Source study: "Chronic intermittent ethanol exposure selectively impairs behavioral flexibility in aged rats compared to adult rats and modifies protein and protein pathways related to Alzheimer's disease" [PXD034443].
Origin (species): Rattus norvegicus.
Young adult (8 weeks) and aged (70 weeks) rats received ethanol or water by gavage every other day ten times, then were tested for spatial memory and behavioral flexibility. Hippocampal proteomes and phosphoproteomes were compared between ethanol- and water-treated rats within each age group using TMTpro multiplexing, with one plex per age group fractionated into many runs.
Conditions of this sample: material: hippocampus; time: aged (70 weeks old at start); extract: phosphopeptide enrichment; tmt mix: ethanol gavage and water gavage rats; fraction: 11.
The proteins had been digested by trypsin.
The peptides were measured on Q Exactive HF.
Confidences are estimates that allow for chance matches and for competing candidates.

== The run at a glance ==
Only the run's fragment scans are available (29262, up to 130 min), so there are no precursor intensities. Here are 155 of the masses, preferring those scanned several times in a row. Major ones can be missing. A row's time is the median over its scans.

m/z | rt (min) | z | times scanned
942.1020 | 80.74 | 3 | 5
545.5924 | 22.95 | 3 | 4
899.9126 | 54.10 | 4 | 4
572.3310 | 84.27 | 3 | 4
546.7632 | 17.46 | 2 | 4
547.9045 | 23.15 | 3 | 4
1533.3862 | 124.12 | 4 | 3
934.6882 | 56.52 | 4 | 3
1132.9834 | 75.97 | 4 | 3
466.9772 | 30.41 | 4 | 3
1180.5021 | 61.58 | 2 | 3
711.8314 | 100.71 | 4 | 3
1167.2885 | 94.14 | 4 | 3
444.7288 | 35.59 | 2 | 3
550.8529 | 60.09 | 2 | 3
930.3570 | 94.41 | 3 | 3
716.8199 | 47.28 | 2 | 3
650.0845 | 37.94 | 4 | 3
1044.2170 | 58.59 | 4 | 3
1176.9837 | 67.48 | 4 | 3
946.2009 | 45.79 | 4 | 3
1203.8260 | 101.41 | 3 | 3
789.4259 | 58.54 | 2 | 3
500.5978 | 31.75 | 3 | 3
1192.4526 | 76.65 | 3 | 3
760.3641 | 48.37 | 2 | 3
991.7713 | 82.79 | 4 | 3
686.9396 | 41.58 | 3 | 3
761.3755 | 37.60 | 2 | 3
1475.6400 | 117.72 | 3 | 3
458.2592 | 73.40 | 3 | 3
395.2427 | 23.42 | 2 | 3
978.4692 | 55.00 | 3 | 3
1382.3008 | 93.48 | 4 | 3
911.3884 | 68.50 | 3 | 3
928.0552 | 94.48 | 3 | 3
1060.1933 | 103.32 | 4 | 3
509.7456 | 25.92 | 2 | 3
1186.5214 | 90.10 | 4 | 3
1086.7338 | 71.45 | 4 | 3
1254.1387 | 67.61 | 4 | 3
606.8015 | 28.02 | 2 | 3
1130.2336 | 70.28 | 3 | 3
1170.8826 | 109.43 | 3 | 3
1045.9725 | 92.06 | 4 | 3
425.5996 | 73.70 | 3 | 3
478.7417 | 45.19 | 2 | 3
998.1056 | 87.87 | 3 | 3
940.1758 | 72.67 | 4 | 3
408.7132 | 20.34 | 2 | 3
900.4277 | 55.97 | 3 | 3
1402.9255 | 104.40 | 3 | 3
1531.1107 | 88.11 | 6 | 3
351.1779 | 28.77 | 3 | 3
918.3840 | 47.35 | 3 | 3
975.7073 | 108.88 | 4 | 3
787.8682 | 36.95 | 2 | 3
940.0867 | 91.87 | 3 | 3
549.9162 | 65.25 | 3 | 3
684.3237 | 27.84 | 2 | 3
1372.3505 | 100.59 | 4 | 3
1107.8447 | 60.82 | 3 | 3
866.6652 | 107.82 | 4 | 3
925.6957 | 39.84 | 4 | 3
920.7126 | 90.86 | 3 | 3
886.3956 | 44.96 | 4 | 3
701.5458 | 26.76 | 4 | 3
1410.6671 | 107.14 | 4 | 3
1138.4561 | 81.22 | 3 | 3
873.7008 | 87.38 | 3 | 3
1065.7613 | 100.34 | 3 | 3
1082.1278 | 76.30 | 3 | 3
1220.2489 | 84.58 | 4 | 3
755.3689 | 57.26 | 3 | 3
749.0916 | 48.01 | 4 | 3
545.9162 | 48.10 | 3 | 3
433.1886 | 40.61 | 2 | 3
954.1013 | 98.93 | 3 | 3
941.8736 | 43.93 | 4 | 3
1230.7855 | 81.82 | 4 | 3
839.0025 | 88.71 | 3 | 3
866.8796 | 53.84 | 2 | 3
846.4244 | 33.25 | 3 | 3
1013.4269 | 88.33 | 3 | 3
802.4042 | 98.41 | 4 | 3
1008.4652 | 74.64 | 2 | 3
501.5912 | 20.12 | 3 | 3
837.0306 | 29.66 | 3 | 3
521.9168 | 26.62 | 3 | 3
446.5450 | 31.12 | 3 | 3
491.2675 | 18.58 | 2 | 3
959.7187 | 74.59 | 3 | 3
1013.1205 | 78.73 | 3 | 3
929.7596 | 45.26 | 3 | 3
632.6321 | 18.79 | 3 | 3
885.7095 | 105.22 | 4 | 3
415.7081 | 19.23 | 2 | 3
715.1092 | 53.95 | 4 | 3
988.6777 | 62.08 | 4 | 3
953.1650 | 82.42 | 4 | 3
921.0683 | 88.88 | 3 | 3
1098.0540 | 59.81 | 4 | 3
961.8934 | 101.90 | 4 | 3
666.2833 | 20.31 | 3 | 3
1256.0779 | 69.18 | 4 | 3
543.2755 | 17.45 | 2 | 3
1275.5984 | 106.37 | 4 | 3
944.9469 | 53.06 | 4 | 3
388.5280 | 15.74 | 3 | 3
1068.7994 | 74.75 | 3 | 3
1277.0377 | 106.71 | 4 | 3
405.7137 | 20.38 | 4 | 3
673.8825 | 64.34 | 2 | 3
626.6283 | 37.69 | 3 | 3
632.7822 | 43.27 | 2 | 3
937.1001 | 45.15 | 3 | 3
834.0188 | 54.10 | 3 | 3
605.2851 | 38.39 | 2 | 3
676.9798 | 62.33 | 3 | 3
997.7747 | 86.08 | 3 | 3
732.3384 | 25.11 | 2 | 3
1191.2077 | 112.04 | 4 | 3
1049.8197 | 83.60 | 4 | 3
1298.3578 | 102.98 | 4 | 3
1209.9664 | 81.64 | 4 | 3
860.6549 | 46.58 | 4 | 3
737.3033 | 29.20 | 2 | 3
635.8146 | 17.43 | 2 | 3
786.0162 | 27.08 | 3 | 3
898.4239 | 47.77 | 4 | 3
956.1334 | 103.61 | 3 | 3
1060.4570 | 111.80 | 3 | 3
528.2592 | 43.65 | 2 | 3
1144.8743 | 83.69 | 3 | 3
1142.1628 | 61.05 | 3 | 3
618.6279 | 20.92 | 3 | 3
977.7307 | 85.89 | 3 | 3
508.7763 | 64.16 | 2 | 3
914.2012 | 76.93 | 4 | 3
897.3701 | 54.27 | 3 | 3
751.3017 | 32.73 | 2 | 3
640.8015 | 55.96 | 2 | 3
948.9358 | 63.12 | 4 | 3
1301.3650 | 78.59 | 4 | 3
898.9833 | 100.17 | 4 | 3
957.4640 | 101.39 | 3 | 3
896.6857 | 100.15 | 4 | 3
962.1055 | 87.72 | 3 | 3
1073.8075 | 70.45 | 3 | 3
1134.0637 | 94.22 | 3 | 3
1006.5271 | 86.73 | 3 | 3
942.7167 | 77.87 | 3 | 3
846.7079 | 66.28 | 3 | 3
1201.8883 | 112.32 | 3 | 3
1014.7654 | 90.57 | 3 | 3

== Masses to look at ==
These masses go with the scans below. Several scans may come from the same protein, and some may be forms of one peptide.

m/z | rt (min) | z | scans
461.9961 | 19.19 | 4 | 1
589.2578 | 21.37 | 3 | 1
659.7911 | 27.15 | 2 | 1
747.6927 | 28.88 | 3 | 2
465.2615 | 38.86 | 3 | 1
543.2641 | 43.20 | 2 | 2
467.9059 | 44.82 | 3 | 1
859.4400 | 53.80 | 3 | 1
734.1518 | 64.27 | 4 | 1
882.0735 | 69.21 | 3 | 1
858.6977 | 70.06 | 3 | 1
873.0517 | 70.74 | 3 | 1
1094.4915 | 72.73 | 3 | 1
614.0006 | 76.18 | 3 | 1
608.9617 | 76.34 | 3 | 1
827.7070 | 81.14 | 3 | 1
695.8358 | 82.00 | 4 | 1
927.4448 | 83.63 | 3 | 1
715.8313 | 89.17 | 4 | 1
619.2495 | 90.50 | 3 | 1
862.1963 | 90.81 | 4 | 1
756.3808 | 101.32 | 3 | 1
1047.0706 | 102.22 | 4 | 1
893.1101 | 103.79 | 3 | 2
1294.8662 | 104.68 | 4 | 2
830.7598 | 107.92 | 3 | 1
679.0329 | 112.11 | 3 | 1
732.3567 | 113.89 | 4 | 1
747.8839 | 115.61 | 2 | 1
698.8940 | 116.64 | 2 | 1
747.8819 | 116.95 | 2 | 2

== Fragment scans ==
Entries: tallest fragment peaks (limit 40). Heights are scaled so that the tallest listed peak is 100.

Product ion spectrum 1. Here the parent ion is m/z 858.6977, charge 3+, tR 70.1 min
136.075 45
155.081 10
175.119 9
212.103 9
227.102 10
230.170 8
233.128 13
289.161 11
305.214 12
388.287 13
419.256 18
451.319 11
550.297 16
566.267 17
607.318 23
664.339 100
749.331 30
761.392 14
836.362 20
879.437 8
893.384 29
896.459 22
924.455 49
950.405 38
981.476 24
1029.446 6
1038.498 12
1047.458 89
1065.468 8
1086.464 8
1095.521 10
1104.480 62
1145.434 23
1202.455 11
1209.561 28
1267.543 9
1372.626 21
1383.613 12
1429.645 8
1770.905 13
Candidate: [TMTpro]-NMGGPYGGGNYGPGGSGGS[Phospho]GGYGGR (95%)
Peak labels: 664.339 -> b4, 1047.458 -> y13-H3PO4, 1104.480 -> y14-H3PO4, 924.455 -> b6, 136.075 -> imm Y, 950.405 -> y12-H3PO4, 749.331 -> y9-H3PO4, 893.384 -> y11-H3PO4, 1209.561 -> b10, 981.476 -> b7, 1145.434 -> y13, 607.318 -> b3, 896.459 -> a6, 1372.626 -> b11, 836.362 -> y10-H3PO4, 419.256 -> b1, 566.267 -> y6, 550.297 -> b2, 761.392 -> b5, 1038.498 -> b8, 305.214 -> whole tag, 1202.455 -> y14, 289.161 -> y3, 1095.521 -> b9, 155.081 -> internal GP, 1267.543 -> y15-H3PO4, 212.103 -> internal GGP, 175.119 -> y1, 1429.645 -> b12

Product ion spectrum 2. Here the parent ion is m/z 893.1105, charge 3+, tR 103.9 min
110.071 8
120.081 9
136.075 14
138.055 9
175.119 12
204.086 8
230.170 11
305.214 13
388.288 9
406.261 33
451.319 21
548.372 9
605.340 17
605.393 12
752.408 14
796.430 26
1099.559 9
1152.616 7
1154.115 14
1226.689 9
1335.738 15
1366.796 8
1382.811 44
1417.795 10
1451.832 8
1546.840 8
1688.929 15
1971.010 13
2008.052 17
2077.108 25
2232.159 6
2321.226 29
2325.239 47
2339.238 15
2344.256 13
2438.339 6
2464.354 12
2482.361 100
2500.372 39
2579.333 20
Candidate: [TMTpro]-TPS[Phospho]SEEIS[Phospho]PTK[TMTpro]FPGLYR (50%); [TMTpro]-TPSS[Phospho]EEIS[Phospho]PTK[TMTpro]FPGLYR (35%)
Peak labels, assuming the first: 1382.811 -> y9, 406.261 -> b1, 605.340 -> y5, 136.075 -> imm Y, 752.408 -> y6, 305.214 -> whole tag, 175.119 -> y1, 120.081 -> imm F, 1451.832 -> y10-H3PO4

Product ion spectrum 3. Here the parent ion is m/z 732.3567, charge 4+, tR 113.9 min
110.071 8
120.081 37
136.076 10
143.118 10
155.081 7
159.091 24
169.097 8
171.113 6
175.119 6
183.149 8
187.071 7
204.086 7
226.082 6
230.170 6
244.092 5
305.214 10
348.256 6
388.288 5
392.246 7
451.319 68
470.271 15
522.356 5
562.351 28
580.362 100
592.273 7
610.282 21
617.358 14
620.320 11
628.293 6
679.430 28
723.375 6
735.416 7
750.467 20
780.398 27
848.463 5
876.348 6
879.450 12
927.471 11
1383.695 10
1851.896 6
Candidate: no reliable match

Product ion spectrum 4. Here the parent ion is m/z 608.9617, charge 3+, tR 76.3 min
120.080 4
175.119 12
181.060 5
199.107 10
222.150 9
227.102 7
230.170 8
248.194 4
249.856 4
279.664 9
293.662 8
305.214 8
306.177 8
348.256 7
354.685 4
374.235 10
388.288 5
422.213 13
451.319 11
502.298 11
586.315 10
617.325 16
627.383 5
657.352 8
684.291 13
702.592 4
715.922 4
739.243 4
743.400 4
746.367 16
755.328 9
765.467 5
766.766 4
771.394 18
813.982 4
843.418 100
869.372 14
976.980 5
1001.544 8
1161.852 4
Candidate: [TMTpro]-S[Phospho]PDANIPEDEVVR (99%)
Peak labels: 843.418 -> y7, 771.394 -> b5-H3PO4, 617.325 -> y5, 746.367 -> y6, 869.372 -> b5, 684.291 -> b3, 422.213 -> y7^2+, 175.119 -> y1, 502.298 -> y4, 586.315 -> b3-H3PO4, 199.107 -> internal PE-CO, 755.328 -> b4, 657.352 -> b4-H3PO4, 305.214 -> whole tag, 227.102 -> internal PE

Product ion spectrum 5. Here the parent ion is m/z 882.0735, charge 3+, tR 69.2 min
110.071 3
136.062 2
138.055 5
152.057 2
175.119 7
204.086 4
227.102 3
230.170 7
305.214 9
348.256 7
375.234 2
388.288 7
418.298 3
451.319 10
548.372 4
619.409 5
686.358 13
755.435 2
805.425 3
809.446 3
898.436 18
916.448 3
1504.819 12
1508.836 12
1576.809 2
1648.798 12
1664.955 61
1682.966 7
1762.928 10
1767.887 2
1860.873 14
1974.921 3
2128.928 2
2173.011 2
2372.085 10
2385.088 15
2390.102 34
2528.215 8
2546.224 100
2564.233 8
Candidate: [TMTpro]-IEEEVSEQERDPDGGAGS[Phospho]LSR (85%)
Peak labels: 898.436 -> y10-H3PO4, 1860.873 -> b13, 686.358 -> y8-H3PO4, 1648.798 -> b11, 305.214 -> whole tag, 175.119 -> y1, 418.298 -> b1, 805.425 -> b4, 1974.921 -> b15, 2128.928 -> y20-H3PO4, 375.234 -> y3

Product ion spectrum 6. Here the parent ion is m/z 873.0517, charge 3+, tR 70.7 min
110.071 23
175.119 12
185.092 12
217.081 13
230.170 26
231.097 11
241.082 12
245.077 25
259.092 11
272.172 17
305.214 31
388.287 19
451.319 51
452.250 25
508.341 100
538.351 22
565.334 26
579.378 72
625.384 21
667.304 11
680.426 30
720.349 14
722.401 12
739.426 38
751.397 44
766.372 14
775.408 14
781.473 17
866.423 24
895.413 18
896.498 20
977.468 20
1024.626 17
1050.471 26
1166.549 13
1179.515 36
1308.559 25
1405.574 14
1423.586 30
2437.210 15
Candidate: [TMTpro]-M[Oxidation]LGEDS[Phospho]DEEDEADTTAGK[TMTpro] (99%)
Peak labels: 508.341 -> y2, 579.378 -> y3, 451.319 -> y1, 751.397 -> b4, 1179.515 -> b8-H3PO4, 305.214 -> whole tag, 1423.586 -> b10-H3PO4, 680.426 -> y4, 565.334 -> b2, 1050.471 -> b7-H3PO4, 245.077 -> internal ED, 452.250 -> b1, 1308.559 -> b9-H3PO4, 866.423 -> b5, 896.498 -> y6, 781.473 -> y5, 217.081 -> internal DT, 241.082 -> internal EE-H2O, 231.097 -> internal EE-CO, 259.092 -> internal EE

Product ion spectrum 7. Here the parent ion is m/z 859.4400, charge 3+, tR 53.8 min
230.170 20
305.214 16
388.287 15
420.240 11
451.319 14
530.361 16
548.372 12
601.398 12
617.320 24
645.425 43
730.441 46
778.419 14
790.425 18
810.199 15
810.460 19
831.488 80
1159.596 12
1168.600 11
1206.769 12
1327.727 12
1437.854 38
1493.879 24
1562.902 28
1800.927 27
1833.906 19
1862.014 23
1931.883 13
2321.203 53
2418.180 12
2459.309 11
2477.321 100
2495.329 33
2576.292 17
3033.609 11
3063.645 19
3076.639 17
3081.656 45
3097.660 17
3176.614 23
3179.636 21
Candidate: [TMTpro]-DQS[Phospho]PQGDEEK[TMTpro]EPPK[TMTpro] (90%)
Peak labels: 645.425 -> y3, 617.320 -> b3-H3PO4, 1862.014 -> y11, 1833.906 -> b11-H3PO4, 2576.292 -> parent, 530.361 -> y2-H2O, 305.214 -> whole tag, 451.319 -> y1, 1931.883 -> b11, 1206.769 -> y5, 548.372 -> y2, 420.240 -> b1

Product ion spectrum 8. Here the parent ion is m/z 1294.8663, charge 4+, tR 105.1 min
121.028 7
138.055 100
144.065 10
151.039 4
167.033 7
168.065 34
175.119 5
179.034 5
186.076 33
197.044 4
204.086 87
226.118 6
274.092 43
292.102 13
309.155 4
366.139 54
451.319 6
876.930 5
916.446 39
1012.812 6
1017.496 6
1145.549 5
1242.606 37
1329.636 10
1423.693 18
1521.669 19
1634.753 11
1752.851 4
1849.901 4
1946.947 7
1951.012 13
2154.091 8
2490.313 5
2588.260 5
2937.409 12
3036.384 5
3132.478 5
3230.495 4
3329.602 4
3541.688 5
Candidate: not identified

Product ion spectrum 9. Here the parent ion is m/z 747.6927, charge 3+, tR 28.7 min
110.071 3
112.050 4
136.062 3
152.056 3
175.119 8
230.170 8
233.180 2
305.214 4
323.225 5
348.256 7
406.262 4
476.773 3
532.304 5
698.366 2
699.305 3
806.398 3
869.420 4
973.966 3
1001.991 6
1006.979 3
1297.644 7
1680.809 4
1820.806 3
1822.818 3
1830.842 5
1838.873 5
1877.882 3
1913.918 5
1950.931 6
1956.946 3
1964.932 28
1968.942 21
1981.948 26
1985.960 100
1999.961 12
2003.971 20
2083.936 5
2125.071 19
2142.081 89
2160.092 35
Candidate: [TMTpro]-TGS[Phospho]STNNNEEEK[TMTpro]SR (85%)
Peak labels: 1968.942 -> b13-H3PO4, 175.119 -> y1, 532.304 -> b3-H3PO4, 869.420 -> y13-H3PO4^2+, 406.262 -> b1, 305.214 -> whole tag, 1680.809 -> y12-H3PO4, 699.305 -> b4-H2O, 806.398 -> y11^2+, 476.773 -> y5^2+

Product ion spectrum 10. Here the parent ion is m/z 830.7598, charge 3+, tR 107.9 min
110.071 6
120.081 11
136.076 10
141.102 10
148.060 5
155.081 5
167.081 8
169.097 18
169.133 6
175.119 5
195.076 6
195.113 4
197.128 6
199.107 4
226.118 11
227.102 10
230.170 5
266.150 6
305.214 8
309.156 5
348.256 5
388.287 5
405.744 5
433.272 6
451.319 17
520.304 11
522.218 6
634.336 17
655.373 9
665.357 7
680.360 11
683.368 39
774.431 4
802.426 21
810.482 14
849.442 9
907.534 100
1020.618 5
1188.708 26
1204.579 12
Candidate: [TMTpro]-QSYPS[Phospho]PEEPALPPQLSLPR (99%)
Peak labels: 907.534 -> y8, 683.368 -> b3, 1188.708 -> y11, 169.097 -> internal PA, 810.482 -> y7, 1204.579 -> b8-H3PO4, 226.118 -> internal PQ, 520.304 -> b2, 227.102 -> internal PE, 141.102 -> internal PA-CO, 136.076 -> imm Y, 655.373 -> a3, 849.442 -> b5-H3PO4, 305.214 -> whole tag, 665.357 -> b3-H2O, 433.272 -> b1, 1020.618 -> y9, 405.744 -> y7^2+, 175.119 -> y1, 199.107 -> internal PE-CO, 195.113 -> internal PP

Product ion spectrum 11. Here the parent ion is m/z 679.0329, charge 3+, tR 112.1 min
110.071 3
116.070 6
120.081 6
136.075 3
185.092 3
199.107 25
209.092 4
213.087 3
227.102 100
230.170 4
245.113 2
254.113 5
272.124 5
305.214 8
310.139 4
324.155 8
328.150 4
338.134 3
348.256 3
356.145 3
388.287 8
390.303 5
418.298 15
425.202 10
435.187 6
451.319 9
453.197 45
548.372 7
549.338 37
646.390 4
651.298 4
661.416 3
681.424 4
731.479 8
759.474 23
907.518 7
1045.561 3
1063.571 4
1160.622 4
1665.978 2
Candidate: [TMTpro]-IMPIPETFK[TMTpro]SS[Phospho]P (80%); [TMTpro]-IMPIPETFK[TMTpro]S[Phospho]SP (15%); [TMTpro]-IMPIPET[Phospho]FK[TMTpro]SSP (5%)
Peak labels, assuming the first: 549.338 -> b2, 759.474 -> b4, 418.298 -> b1, 305.214 -> whole tag, 731.479 -> a4, 907.518 -> internal PETFK[TMTpro], 116.070 -> y1, 120.081 -> imm F, 272.124 -> y3-H3PO4, 390.303 -> a1, 646.390 -> b3, 681.424 -> internal TFK[TMTpro], 310.139 -> internal PET-H2O, 328.150 -> internal PET, 185.092 -> y2-H3PO4, 1665.978 -> b9

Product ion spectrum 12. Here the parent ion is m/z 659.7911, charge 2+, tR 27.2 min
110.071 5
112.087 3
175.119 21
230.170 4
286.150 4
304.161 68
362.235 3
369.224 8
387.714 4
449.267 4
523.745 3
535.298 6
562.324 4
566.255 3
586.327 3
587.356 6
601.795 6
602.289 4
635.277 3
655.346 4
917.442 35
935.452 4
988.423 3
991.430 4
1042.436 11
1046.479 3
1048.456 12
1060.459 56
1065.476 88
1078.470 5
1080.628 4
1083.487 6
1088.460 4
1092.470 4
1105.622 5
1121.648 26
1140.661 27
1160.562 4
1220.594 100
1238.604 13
Candidate: [TMTpro]-GSHS[Phospho]FDER (99%)
Peak labels: 304.161 -> y2, 917.442 -> b6-H3PO4, 175.119 -> y1, 110.071 -> imm H, 449.267 -> b2, 286.150 -> y2-H2O, 655.346 -> b4-H3PO4, 1046.479 -> b7-H3PO4, 635.277 -> y5-H3PO4, 586.327 -> b3, 566.255 -> y4, 112.087 -> imm R-NH3, 362.235 -> b1, 523.745 -> b7-H3PO4^2+

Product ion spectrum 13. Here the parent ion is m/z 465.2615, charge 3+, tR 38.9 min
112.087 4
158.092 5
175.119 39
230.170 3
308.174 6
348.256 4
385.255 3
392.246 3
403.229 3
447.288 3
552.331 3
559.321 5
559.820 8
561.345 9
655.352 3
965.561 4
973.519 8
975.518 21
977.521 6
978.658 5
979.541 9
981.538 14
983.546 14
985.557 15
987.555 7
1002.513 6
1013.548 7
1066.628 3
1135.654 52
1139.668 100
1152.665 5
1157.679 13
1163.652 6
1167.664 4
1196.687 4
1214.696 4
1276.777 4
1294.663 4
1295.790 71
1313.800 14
Candidate: none found

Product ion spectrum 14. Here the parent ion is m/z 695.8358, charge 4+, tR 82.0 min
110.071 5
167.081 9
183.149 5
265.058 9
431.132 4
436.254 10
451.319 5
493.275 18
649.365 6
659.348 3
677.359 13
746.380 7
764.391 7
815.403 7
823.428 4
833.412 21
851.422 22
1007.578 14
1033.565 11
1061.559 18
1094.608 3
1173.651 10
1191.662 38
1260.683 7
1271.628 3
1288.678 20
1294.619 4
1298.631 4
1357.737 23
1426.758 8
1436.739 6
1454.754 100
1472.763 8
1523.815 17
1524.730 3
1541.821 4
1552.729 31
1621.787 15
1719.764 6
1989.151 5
Candidate: [TMTpro]-MGPSSSPIPS[Phospho]PS[Phospho]PSPTDSK[TMTpro]R (95%)
Peak labels: 1191.662 -> y8, 1357.737 -> y10-H3PO4, 851.422 -> b6, 833.412 -> b6-H2O, 1061.559 -> b8, 493.275 -> b2, 1621.787 -> y12-H3PO4, 1007.578 -> y6, 677.359 -> b4, 1033.565 -> a8, 436.254 -> b1, 1173.651 -> y8-H2O, 265.058 -> internal PS[Phospho], 1260.683 -> y9-H3PO4, 764.391 -> b5, 746.380 -> b5-H2O, 1719.764 -> y12, 649.365 -> a4, 823.428 -> a6, 1524.730 -> y11-H3PO4, 1094.608 -> y7, 659.348 -> b4-H2O

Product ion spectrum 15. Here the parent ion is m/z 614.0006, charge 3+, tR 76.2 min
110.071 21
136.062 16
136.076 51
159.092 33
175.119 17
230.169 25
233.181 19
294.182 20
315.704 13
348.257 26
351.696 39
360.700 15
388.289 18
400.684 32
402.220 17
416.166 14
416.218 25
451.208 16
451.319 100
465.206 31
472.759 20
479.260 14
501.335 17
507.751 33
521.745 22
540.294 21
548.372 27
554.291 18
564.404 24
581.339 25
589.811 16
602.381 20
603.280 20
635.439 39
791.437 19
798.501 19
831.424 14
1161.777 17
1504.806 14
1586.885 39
Candidate: [TMTpro]-RGS[Phospho]DELYAIK[TMTpro] (99%)
Peak labels: 451.319 -> y1, 136.076 -> imm Y, 351.696 -> b4-H3PO4^2+, 635.439 -> y3, 400.684 -> b4^2+, 465.206 -> b5^2+, 416.218 -> b5-H3PO4^2+, 581.339 -> parent-H3PO4^3+, 564.404 -> y2, 521.745 -> b6^2+, 472.759 -> b6-H3PO4^2+, 603.280 -> b7^2+, 294.182 -> b3-H3PO4^2+, 798.501 -> y4, 554.291 -> b7-H3PO4^2+, 589.811 -> b8-H3PO4^2+, 831.424 -> b5-H3PO4

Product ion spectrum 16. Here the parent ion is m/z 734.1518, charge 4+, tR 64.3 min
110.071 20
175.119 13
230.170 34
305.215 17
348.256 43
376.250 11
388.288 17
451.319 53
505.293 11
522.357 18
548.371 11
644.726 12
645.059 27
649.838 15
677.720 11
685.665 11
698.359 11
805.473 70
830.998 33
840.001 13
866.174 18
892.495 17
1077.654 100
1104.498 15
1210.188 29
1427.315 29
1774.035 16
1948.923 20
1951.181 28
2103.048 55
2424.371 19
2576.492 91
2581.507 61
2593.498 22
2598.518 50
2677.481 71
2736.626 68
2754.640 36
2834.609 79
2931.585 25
Candidate: unassigned

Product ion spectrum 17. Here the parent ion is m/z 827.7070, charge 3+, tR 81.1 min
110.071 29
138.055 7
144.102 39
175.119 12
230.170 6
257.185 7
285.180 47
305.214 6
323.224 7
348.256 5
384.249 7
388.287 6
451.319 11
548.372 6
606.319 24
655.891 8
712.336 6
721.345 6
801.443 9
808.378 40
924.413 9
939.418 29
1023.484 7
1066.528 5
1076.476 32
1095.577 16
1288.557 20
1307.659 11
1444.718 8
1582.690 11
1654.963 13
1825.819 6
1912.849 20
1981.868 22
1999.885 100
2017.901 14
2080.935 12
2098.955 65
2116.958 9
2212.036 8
Candidate: unassigned

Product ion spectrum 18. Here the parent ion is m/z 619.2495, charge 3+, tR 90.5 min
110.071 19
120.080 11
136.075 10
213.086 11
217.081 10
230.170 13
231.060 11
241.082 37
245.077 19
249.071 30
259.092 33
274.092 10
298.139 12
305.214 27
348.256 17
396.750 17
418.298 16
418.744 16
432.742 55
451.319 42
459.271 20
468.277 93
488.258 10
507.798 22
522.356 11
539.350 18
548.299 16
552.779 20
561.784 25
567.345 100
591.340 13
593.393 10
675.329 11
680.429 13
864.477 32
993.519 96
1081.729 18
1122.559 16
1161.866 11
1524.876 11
Candidate: [TMTpro]-YVIS[Phospho]DEEEEEDD (99%)
Peak labels: 567.345 -> b2, 993.519 -> b6-H3PO4, 468.277 -> b1, 241.082 -> internal EE-H2O, 259.092 -> internal EE, 864.477 -> b5-H3PO4, 249.071 -> y2, 305.214 -> whole tag, 245.077 -> internal DE, 539.350 -> a2, 1122.559 -> b7-H3PO4, 680.429 -> b3, 231.060 -> y2-H2O, 136.075 -> imm Y, 217.081 -> internal DE-CO

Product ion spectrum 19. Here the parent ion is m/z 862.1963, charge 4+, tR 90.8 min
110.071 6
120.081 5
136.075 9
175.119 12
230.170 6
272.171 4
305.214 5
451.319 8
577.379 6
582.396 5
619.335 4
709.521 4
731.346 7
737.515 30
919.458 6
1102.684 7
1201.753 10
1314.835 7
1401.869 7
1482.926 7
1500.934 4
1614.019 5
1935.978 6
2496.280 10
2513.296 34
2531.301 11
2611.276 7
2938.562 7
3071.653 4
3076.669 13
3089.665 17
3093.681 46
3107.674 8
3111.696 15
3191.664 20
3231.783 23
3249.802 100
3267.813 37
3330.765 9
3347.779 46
Candidate: [TMTpro]-K[TMTpro]PPGNVISVIQHTNSLS[Phospho]RPNS[Phospho]FER (35%); [TMTpro]-K[TMTpro]PPGNVISVIQHTNS[Phospho]LSRPNS[Phospho]FER (30%); [TMTpro]-K[TMTpro]PPGNVISVIQHT[Phospho]NSLSRPNS[Phospho]FER (15%)
Peak labels, assuming the first: 737.515 -> b1, 175.119 -> y1, 1201.753 -> b6, 1401.869 -> b8, 1102.684 -> b5, 1482.926 -> b9-H2O, 2611.276 -> y23-H3PO4, 1314.835 -> b7, 731.346 -> y6-H3PO4, 110.071 -> imm H, 1614.019 -> b10, 305.214 -> whole tag, 120.081 -> imm F, 1500.934 -> b9, 709.521 -> a1

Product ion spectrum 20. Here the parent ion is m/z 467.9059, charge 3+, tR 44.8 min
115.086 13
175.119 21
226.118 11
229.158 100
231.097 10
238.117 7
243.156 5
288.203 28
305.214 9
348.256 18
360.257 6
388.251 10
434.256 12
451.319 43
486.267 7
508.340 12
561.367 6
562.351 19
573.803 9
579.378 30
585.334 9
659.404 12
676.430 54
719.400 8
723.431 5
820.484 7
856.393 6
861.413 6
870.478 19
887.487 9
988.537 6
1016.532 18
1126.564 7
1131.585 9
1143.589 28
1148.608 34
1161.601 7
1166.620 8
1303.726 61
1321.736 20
Candidate: [TMTpro]-EERVS[Phospho]ELR (95%)
Peak labels: 288.203 -> y2, 175.119 -> y1, 870.478 -> y7-H3PO4, 1016.532 -> b6-H3PO4, 434.256 -> b1, 887.487 -> b5-H3PO4, 585.334 -> y5-H3PO4, 305.214 -> whole tag, 719.400 -> b3, 486.267 -> y4-H3PO4

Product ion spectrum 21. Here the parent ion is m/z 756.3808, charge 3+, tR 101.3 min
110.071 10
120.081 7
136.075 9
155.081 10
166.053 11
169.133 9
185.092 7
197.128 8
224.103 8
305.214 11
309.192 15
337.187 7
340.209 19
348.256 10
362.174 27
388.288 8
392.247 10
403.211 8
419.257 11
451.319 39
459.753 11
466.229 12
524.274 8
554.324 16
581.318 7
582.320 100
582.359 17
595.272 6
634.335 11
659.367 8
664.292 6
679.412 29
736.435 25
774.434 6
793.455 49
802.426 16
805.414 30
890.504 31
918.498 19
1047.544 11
Candidate: [TMTpro]-GGYPGS[Phospho]LEESLGGPMK[TMTpro] (99%)
Peak labels: 582.320 -> b3, 793.455 -> y5, 451.319 -> y1, 805.414 -> b6-H3PO4, 679.412 -> y3, 736.435 -> y4, 918.498 -> b7-H3PO4, 340.209 -> y3^2+, 582.359 -> y2, 554.324 -> a3, 1047.544 -> b8-H3PO4, 305.214 -> whole tag, 419.257 -> b2, 155.081 -> internal PG, 136.075 -> imm Y

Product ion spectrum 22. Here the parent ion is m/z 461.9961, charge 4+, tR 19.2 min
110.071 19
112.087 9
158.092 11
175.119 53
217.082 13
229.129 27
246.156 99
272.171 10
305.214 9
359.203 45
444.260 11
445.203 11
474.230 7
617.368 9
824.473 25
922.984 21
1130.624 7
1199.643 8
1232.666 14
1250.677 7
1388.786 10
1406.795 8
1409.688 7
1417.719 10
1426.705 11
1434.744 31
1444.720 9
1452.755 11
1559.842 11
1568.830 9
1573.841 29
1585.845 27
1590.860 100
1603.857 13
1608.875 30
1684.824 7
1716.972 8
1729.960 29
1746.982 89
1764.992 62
Candidate: [TMTpro]-S[Phospho]RSSHK[TMTpro]DSPR (45%); [TMTpro]-SRS[Phospho]SHK[TMTpro]DSPR (45%); [TMTpro]-SRSS[Phospho]HK[TMTpro]DSPR (10%)
Peak labels, assuming the first: 175.119 -> y1, 359.203 -> y3, 922.984 -> parent^2+, 110.071 -> imm H, 158.092 -> y1-NH3, 272.171 -> y2, 1388.786 -> b7-H3PO4, 112.087 -> imm R-NH3, 617.368 -> b3-H3PO4, 305.214 -> whole tag, 1199.643 -> y8-H2O, 1130.624 -> y7, 474.230 -> y4

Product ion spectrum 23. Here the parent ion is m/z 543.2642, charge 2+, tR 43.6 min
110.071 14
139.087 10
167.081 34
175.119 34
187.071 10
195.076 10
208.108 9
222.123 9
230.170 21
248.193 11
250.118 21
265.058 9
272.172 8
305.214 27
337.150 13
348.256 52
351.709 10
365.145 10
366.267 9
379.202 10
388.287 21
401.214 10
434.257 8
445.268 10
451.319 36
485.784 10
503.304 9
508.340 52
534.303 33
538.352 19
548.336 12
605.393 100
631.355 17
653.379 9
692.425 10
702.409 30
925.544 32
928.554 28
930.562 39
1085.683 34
Candidate: [Acetyl]-SS[Phospho]PSPGK[TMTpro] (85%); [Acetyl]-S[Phospho]SPSPGK[TMTpro] (10%)
Peak labels, assuming the first: 605.393 -> y3, 508.340 -> y2, 451.319 -> y1, 305.214 -> whole tag, 692.425 -> y4

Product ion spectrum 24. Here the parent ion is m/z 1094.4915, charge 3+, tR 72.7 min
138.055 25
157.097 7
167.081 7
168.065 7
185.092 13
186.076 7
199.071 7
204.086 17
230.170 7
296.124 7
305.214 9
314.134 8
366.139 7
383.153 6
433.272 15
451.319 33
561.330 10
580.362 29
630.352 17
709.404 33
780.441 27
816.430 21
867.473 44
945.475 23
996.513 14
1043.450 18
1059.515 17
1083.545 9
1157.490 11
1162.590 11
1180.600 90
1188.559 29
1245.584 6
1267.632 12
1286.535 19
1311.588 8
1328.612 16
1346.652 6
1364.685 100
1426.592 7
Candidate: [TMTpro]-QQS[Phospho]WENEGTAEGSEPSPSESAEEK[TMTpro] (99%)
Peak labels: 1364.685 -> y10, 1180.600 -> y8, 867.473 -> y5, 709.404 -> y3, 451.319 -> y1, 1188.559 -> b7-H3PO4, 580.362 -> y2, 780.441 -> y4, 945.475 -> b5-H3PO4, 816.430 -> b4-H3PO4, 1286.535 -> b7, 1043.450 -> b5, 630.352 -> b3-H3PO4, 1059.515 -> b6-H3PO4, 433.272 -> b1, 996.513 -> y6, 185.092 -> internal PS, 1267.632 -> y9, 1162.590 -> y8-H2O, 1157.490 -> b6, 561.330 -> b2, 1083.545 -> y7, 305.214 -> whole tag, 314.134 -> internal SEP, 167.081 -> internal PS-H2O, 157.097 -> internal PS-CO, 296.124 -> internal SEP-H2O, 1426.592 -> b9-H2O, 1245.584 -> b8-H3PO4

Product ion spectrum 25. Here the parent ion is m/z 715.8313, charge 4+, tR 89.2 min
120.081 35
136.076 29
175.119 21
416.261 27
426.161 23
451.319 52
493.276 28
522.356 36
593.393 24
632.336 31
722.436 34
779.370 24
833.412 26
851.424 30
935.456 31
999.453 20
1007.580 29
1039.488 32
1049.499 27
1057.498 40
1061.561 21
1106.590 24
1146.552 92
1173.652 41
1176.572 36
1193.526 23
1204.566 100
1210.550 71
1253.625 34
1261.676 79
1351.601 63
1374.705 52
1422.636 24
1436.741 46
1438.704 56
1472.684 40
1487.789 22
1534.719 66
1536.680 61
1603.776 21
Compared with scan 14, this peptide measures about 79.98 Da heavier. Shared peaks include that scan's b2, b6, b8 and y6.
Candidate: [TMTpro]-MGPSSSPIPS[Phospho]PS[Phospho]PS[Phospho]PTDSK[TMTpro]R (70%)
Peak labels: 1173.652 -> y8-H3PO4, 1253.625 -> y8-H2O, 851.424 -> b6, 1007.580 -> y6, 493.276 -> b2, 833.412 -> b6-H2O, 1061.561 -> b8, 175.119 -> y1

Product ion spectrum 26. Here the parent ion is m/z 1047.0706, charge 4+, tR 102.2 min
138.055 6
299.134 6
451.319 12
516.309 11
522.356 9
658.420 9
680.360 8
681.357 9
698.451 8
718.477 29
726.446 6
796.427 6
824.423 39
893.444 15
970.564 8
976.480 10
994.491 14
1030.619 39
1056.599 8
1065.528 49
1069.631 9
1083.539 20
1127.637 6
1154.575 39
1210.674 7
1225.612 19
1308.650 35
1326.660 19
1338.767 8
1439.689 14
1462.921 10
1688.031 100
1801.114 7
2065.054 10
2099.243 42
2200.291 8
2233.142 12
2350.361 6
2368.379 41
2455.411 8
Candidate: [TMTpro]-AAS[Phospho]PLSTAAATMVSSSPATPSNIPQK[TMTpro]PSQPVAK[TMTpro] (99%)
Peak labels: 1688.031 -> y10, 1065.528 -> b8-H2O, 2099.243 -> y14, 2368.379 -> y17, 1030.619 -> y7, 824.423 -> b5, 1154.575 -> b9, 1308.650 -> b11-H2O, 718.477 -> y4, 1083.539 -> b8, 1326.660 -> b11, 1225.612 -> b10, 893.444 -> b6-H2O, 994.491 -> b7-H2O, 1439.689 -> b12-H2O, 451.319 -> y1, 516.309 -> b3-H3PO4, 1462.921 -> y8, 658.420 -> internal PQK[TMTpro], 522.356 -> y2, 970.564 -> internal PQK[TMTpro]PSQ, 2200.291 -> y15, 1056.599 -> b9-H3PO4, 2455.411 -> y18, 1801.114 -> y11, 796.427 -> a5, 1127.637 -> b10-H3PO4, 726.446 -> b5-H3PO4, 2350.361 -> y17-H2O, 299.134 -> internal PSN

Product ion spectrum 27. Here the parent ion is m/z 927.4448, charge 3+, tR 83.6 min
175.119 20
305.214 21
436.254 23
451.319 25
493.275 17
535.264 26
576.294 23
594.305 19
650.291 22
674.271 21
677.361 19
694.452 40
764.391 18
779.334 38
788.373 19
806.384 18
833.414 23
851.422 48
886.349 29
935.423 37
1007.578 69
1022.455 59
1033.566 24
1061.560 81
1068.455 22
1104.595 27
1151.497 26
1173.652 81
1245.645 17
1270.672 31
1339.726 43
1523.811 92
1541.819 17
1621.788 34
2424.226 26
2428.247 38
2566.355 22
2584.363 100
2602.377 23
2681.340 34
The same neutral mass as scan 14, at another charge, but 2 min later. A modification may sit on another residue here, which would move the fragments between the two sites. Recurring here: that scan's b1, b2, b4, b5, b6, b8 and y6.
Candidate: [TMTpro]-MGPSSSPIPSPS[Phospho]PS[Phospho]PTDSK[TMTpro]R (95%); [TMTpro]-MGPSSSPIPS[Phospho]PSPS[Phospho]PTDSK[TMTpro]R (5%)
Peak labels, assuming the first: 1061.560 -> b8, 1173.652 -> y8-H3PO4, 1007.578 -> y6, 851.422 -> b6, 694.452 -> y3, 1621.788 -> y12-H3PO4, 1033.566 -> a8, 436.254 -> b1, 833.414 -> b6-H2O, 305.214 -> whole tag, 175.119 -> y1, 677.361 -> b4, 764.391 -> b5, 1245.645 -> b10, 493.275 -> b2

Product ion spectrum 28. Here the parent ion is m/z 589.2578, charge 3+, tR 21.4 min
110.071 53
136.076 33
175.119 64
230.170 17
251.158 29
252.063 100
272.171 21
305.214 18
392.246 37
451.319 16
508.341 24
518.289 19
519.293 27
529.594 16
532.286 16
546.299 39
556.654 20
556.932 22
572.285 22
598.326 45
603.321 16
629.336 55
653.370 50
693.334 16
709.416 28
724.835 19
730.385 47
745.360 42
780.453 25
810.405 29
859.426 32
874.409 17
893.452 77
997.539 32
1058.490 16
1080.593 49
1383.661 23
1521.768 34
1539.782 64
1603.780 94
Candidate: [TMTpro]-SHS[Phospho]M[Oxidation]ETM[Oxidation]VGSQR (90%); [TMTpro]-SHSM[Oxidation]ET[Phospho]M[Oxidation]VGSQR (5%)
Peak labels, assuming the first: 175.119 -> y1, 629.336 -> y6-CH4SO, 110.071 -> imm H, 730.385 -> y7-CH4SO, 598.326 -> b3-H3PO4, 745.360 -> b4-H3PO4, 546.299 -> y5, 392.246 -> b1, 859.426 -> y8-CH4SO, 305.214 -> whole tag, 874.409 -> b5-H3PO4, 693.334 -> y6

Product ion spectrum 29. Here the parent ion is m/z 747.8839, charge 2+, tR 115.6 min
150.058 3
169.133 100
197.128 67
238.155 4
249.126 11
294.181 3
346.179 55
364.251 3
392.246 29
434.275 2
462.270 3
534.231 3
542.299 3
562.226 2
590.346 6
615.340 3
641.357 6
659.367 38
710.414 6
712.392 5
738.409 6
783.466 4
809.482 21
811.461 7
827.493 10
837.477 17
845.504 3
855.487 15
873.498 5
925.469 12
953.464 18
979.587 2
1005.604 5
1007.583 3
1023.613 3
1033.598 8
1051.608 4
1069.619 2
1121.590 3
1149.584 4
Candidate: [TMTpro]-SPTS[Phospho]PVPVPVM (99%)
Peak labels: 169.133 -> internal PV-CO, 197.128 -> internal PV, 346.179 -> y3, 659.367 -> b4-H3PO4, 392.246 -> b1, 953.464 -> b6, 855.487 -> b6-H3PO4, 925.469 -> a6, 249.126 -> y2, 590.346 -> b3, 1051.608 -> b8-H3PO4, 1149.584 -> b8, 542.299 -> y5, 294.181 -> internal PVP, 1121.590 -> a8, 150.058 -> y1, 364.251 -> a1, 562.226 -> internal PTS[Phospho]PV

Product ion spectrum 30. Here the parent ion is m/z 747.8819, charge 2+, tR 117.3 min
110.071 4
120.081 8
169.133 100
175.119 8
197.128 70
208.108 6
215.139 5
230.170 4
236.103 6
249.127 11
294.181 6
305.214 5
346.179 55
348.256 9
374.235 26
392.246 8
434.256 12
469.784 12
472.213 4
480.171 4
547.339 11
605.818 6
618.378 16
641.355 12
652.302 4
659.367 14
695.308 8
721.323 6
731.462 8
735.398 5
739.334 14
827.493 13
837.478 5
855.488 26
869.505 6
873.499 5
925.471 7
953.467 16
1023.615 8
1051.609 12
The same precursor as scan 29, but 2 min later. A modification may sit on another residue here, which would move the fragments between the two sites. Recurring here: scan 29's b6, y2 and y3.
Candidate: [TMTpro]-S[Phospho]PTSPVPVPVM (60%); [TMTpro]-SPTS[Phospho]PVPVPVM (35%); [TMTpro]-SPT[Phospho]SPVPVPVM (5%)
Peak labels, assuming the first: 346.179 -> y3, 855.488 -> b6-H3PO4, 953.467 -> b6, 659.367 -> b4-H3PO4, 739.334 -> b4-H2O, 1051.609 -> b8-H3PO4, 249.127 -> y2, 925.471 -> a6, 294.181 -> internal PVP, 305.214 -> whole tag, 652.302 -> b3-H2O, 472.213 -> b1

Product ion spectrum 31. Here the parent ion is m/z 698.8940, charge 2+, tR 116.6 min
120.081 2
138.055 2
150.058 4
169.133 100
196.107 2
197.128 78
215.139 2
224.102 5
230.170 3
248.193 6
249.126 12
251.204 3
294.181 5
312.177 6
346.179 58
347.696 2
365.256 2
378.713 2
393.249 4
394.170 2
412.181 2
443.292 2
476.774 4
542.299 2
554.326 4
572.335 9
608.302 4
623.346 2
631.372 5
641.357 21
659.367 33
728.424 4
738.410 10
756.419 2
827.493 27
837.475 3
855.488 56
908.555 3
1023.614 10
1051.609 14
Relative to scan 29, this peptide measures about 97.98 Da lighter. Shared peaks include scan 29's y1, y2, y3 and y5. Shifted by that mass: scan 29's b6 to 855.488, b8 to 1051.609.
Candidate: [TMTpro]-S[Dehydrated]PTSPVPVPVM (70%); [TMTpro]-SPT[Dehydrated]SPVPVPVM (15%)
Peak labels, assuming the first: 169.133 -> internal PV-CO, 197.128 -> internal PV, 346.179 -> y3, 855.488 -> b6, 659.367 -> b4, 827.493 -> a6, 1051.609 -> b8, 249.126 -> y2, 1023.614 -> a8, 572.335 -> b3, 631.372 -> a4, 294.181 -> internal PVP, 728.424 -> a5, 150.058 -> y1, 393.249 -> internal PVPV, 554.326 -> b3-H2O, 837.475 -> b6-H2O, 443.292 -> a2, 542.299 -> y5, 756.419 -> b5

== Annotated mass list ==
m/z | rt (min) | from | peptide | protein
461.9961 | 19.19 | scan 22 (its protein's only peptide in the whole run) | [TMTpro]-S[Phospho]RSSHK[TMTpro]DSPR (site uncertain) | U2surp (rests on one peptide)
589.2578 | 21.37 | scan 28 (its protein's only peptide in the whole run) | [TMTpro]-SHS[Phospho]M[Oxidation]ETM[Oxidation]VGSQR (site uncertain) | Rap1gap2 (rests on one peptide)
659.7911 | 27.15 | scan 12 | [TMTpro]-GSHS[Phospho]FDER | Hivep2
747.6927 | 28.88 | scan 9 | [TMTpro]-TGS[Phospho]STNNNEEEK[TMTpro]SR | Gabbr1
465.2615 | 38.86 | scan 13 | unassigned | -
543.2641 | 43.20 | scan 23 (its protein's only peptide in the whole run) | [Acetyl]-SS[Phospho]PSPGK[TMTpro] (site uncertain) | Ube2h (rests on one peptide)
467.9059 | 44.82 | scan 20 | [TMTpro]-EERVS[Phospho]ELR | Gabbr1
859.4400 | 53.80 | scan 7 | [TMTpro]-DQS[Phospho]PQGDEEK[TMTpro]EPPK[TMTpro] | Kank4
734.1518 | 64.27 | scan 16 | unassigned | -
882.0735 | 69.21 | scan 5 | [TMTpro]-IEEEVSEQERDPDGGAGS[Phospho]LSR | Kank4
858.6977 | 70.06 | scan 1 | [TMTpro]-NMGGPYGGGNYGPGGSGGS[Phospho]GGYGGR | Hnrnpa2b1
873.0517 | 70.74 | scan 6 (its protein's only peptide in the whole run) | [TMTpro]-M[Oxidation]LGEDS[Phospho]DEEDEADTTAGK[TMTpro] | Slc4a1ap (rests on one peptide)
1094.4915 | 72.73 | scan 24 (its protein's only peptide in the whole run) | [TMTpro]-QQS[Phospho]WENEGTAEGSEPSPSESAEEK[TMTpro] | Lsp1 (rests on one peptide)
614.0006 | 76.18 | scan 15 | [TMTpro]-RGS[Phospho]DELYAIK[TMTpro] | Prkcg
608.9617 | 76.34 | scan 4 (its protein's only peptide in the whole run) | [TMTpro]-S[Phospho]PDANIPEDEVVR | Rcsd1 (rests on one peptide)
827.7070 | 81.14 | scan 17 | unassigned | -
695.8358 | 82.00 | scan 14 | [TMTpro]-MGPSSSPIPS[Phospho]PS[Phospho]PSPTDSK[TMTpro]R | Prkcg
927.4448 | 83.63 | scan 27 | [TMTpro]-MGPSSSPIPSPS[Phospho]PS[Phospho]PTDSK[TMTpro]R (site uncertain) | Prkcg
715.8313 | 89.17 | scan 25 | [TMTpro]-MGPSSSPIPS[Phospho]PS[Phospho]PS[Phospho]PTDSK[TMTpro]R (uncertain) | Prkcg, if the peptide is right
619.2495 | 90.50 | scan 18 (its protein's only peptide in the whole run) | [TMTpro]-YVIS[Phospho]DEEEEEDD | Leo1 (rests on one peptide)
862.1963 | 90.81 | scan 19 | [TMTpro]-K[TMTpro]PPGNVISVIQHTNSLS[Phospho]RPNS[Phospho]FER (only a guess) | Hivep2, if the peptide is right
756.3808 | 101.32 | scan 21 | [TMTpro]-GGYPGS[Phospho]LEESLGGPMK[TMTpro] | Hivep2
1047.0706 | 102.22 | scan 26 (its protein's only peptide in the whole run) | [TMTpro]-AAS[Phospho]PLSTAAATMVSSSPATPSNIPQK[TMTpro]PSQPVAK[TMTpro] | Clip1 (rests on one peptide)
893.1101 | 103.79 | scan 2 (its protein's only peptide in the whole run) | [TMTpro]-TPS[Phospho]SEEIS[Phospho]PTK[TMTpro]FPGLYR (site uncertain) | Ralbp1 (rests on one peptide)
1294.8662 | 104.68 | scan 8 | unassigned | -
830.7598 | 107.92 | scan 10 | [TMTpro]-QSYPS[Phospho]PEEPALPPQLSLPR | Kank4
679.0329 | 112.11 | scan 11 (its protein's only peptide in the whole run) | [TMTpro]-IMPIPETFK[TMTpro]SS[Phospho]P (site uncertain) | Kcnma1 (rests on one peptide)
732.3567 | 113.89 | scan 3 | unassigned | -
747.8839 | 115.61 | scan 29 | [TMTpro]-SPTS[Phospho]PVPVPVM | Prkcg
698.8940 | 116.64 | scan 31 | [TMTpro]-S[Dehydrated]PTSPVPVPVM (site uncertain) | Prkcg
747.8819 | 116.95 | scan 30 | [TMTpro]-S[Phospho]PTSPVPVPVM (site uncertain) | Prkcg

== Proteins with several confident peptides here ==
- Scans 5, 7 and 10: 3 peptides of KN motif and ankyrin repeat domains 4 (Kank4, D4A6X3). These scans cover residues 18-31, 476-494 and 514-534 of its 1020 residues.
- Scans 9 and 20: 2 peptides of Gamma-aminobutyric acid type B receptor subunit 1 (Gabbr1, Q9Z0U4). These scans cover residues 875-888 and 905-912 of its 960 residues.
- Scans 12 and 21: 2 peptides of Human immunodeficiency virus type I enhancer-binding protein 2 homolog (Hivep2, Q00900). These scans cover residues 309-324 and 562-569 of its 2437 residues. Scan 19 may belong here too.
- Scans 14, 15, 27, 29, 30 and 31: 3 peptides of Protein kinase C gamma type (Prkcg, P63319). These scans cover residues 317-336, 371-380 and 687-697 of its 697 residues. Scan 25 may belong here too.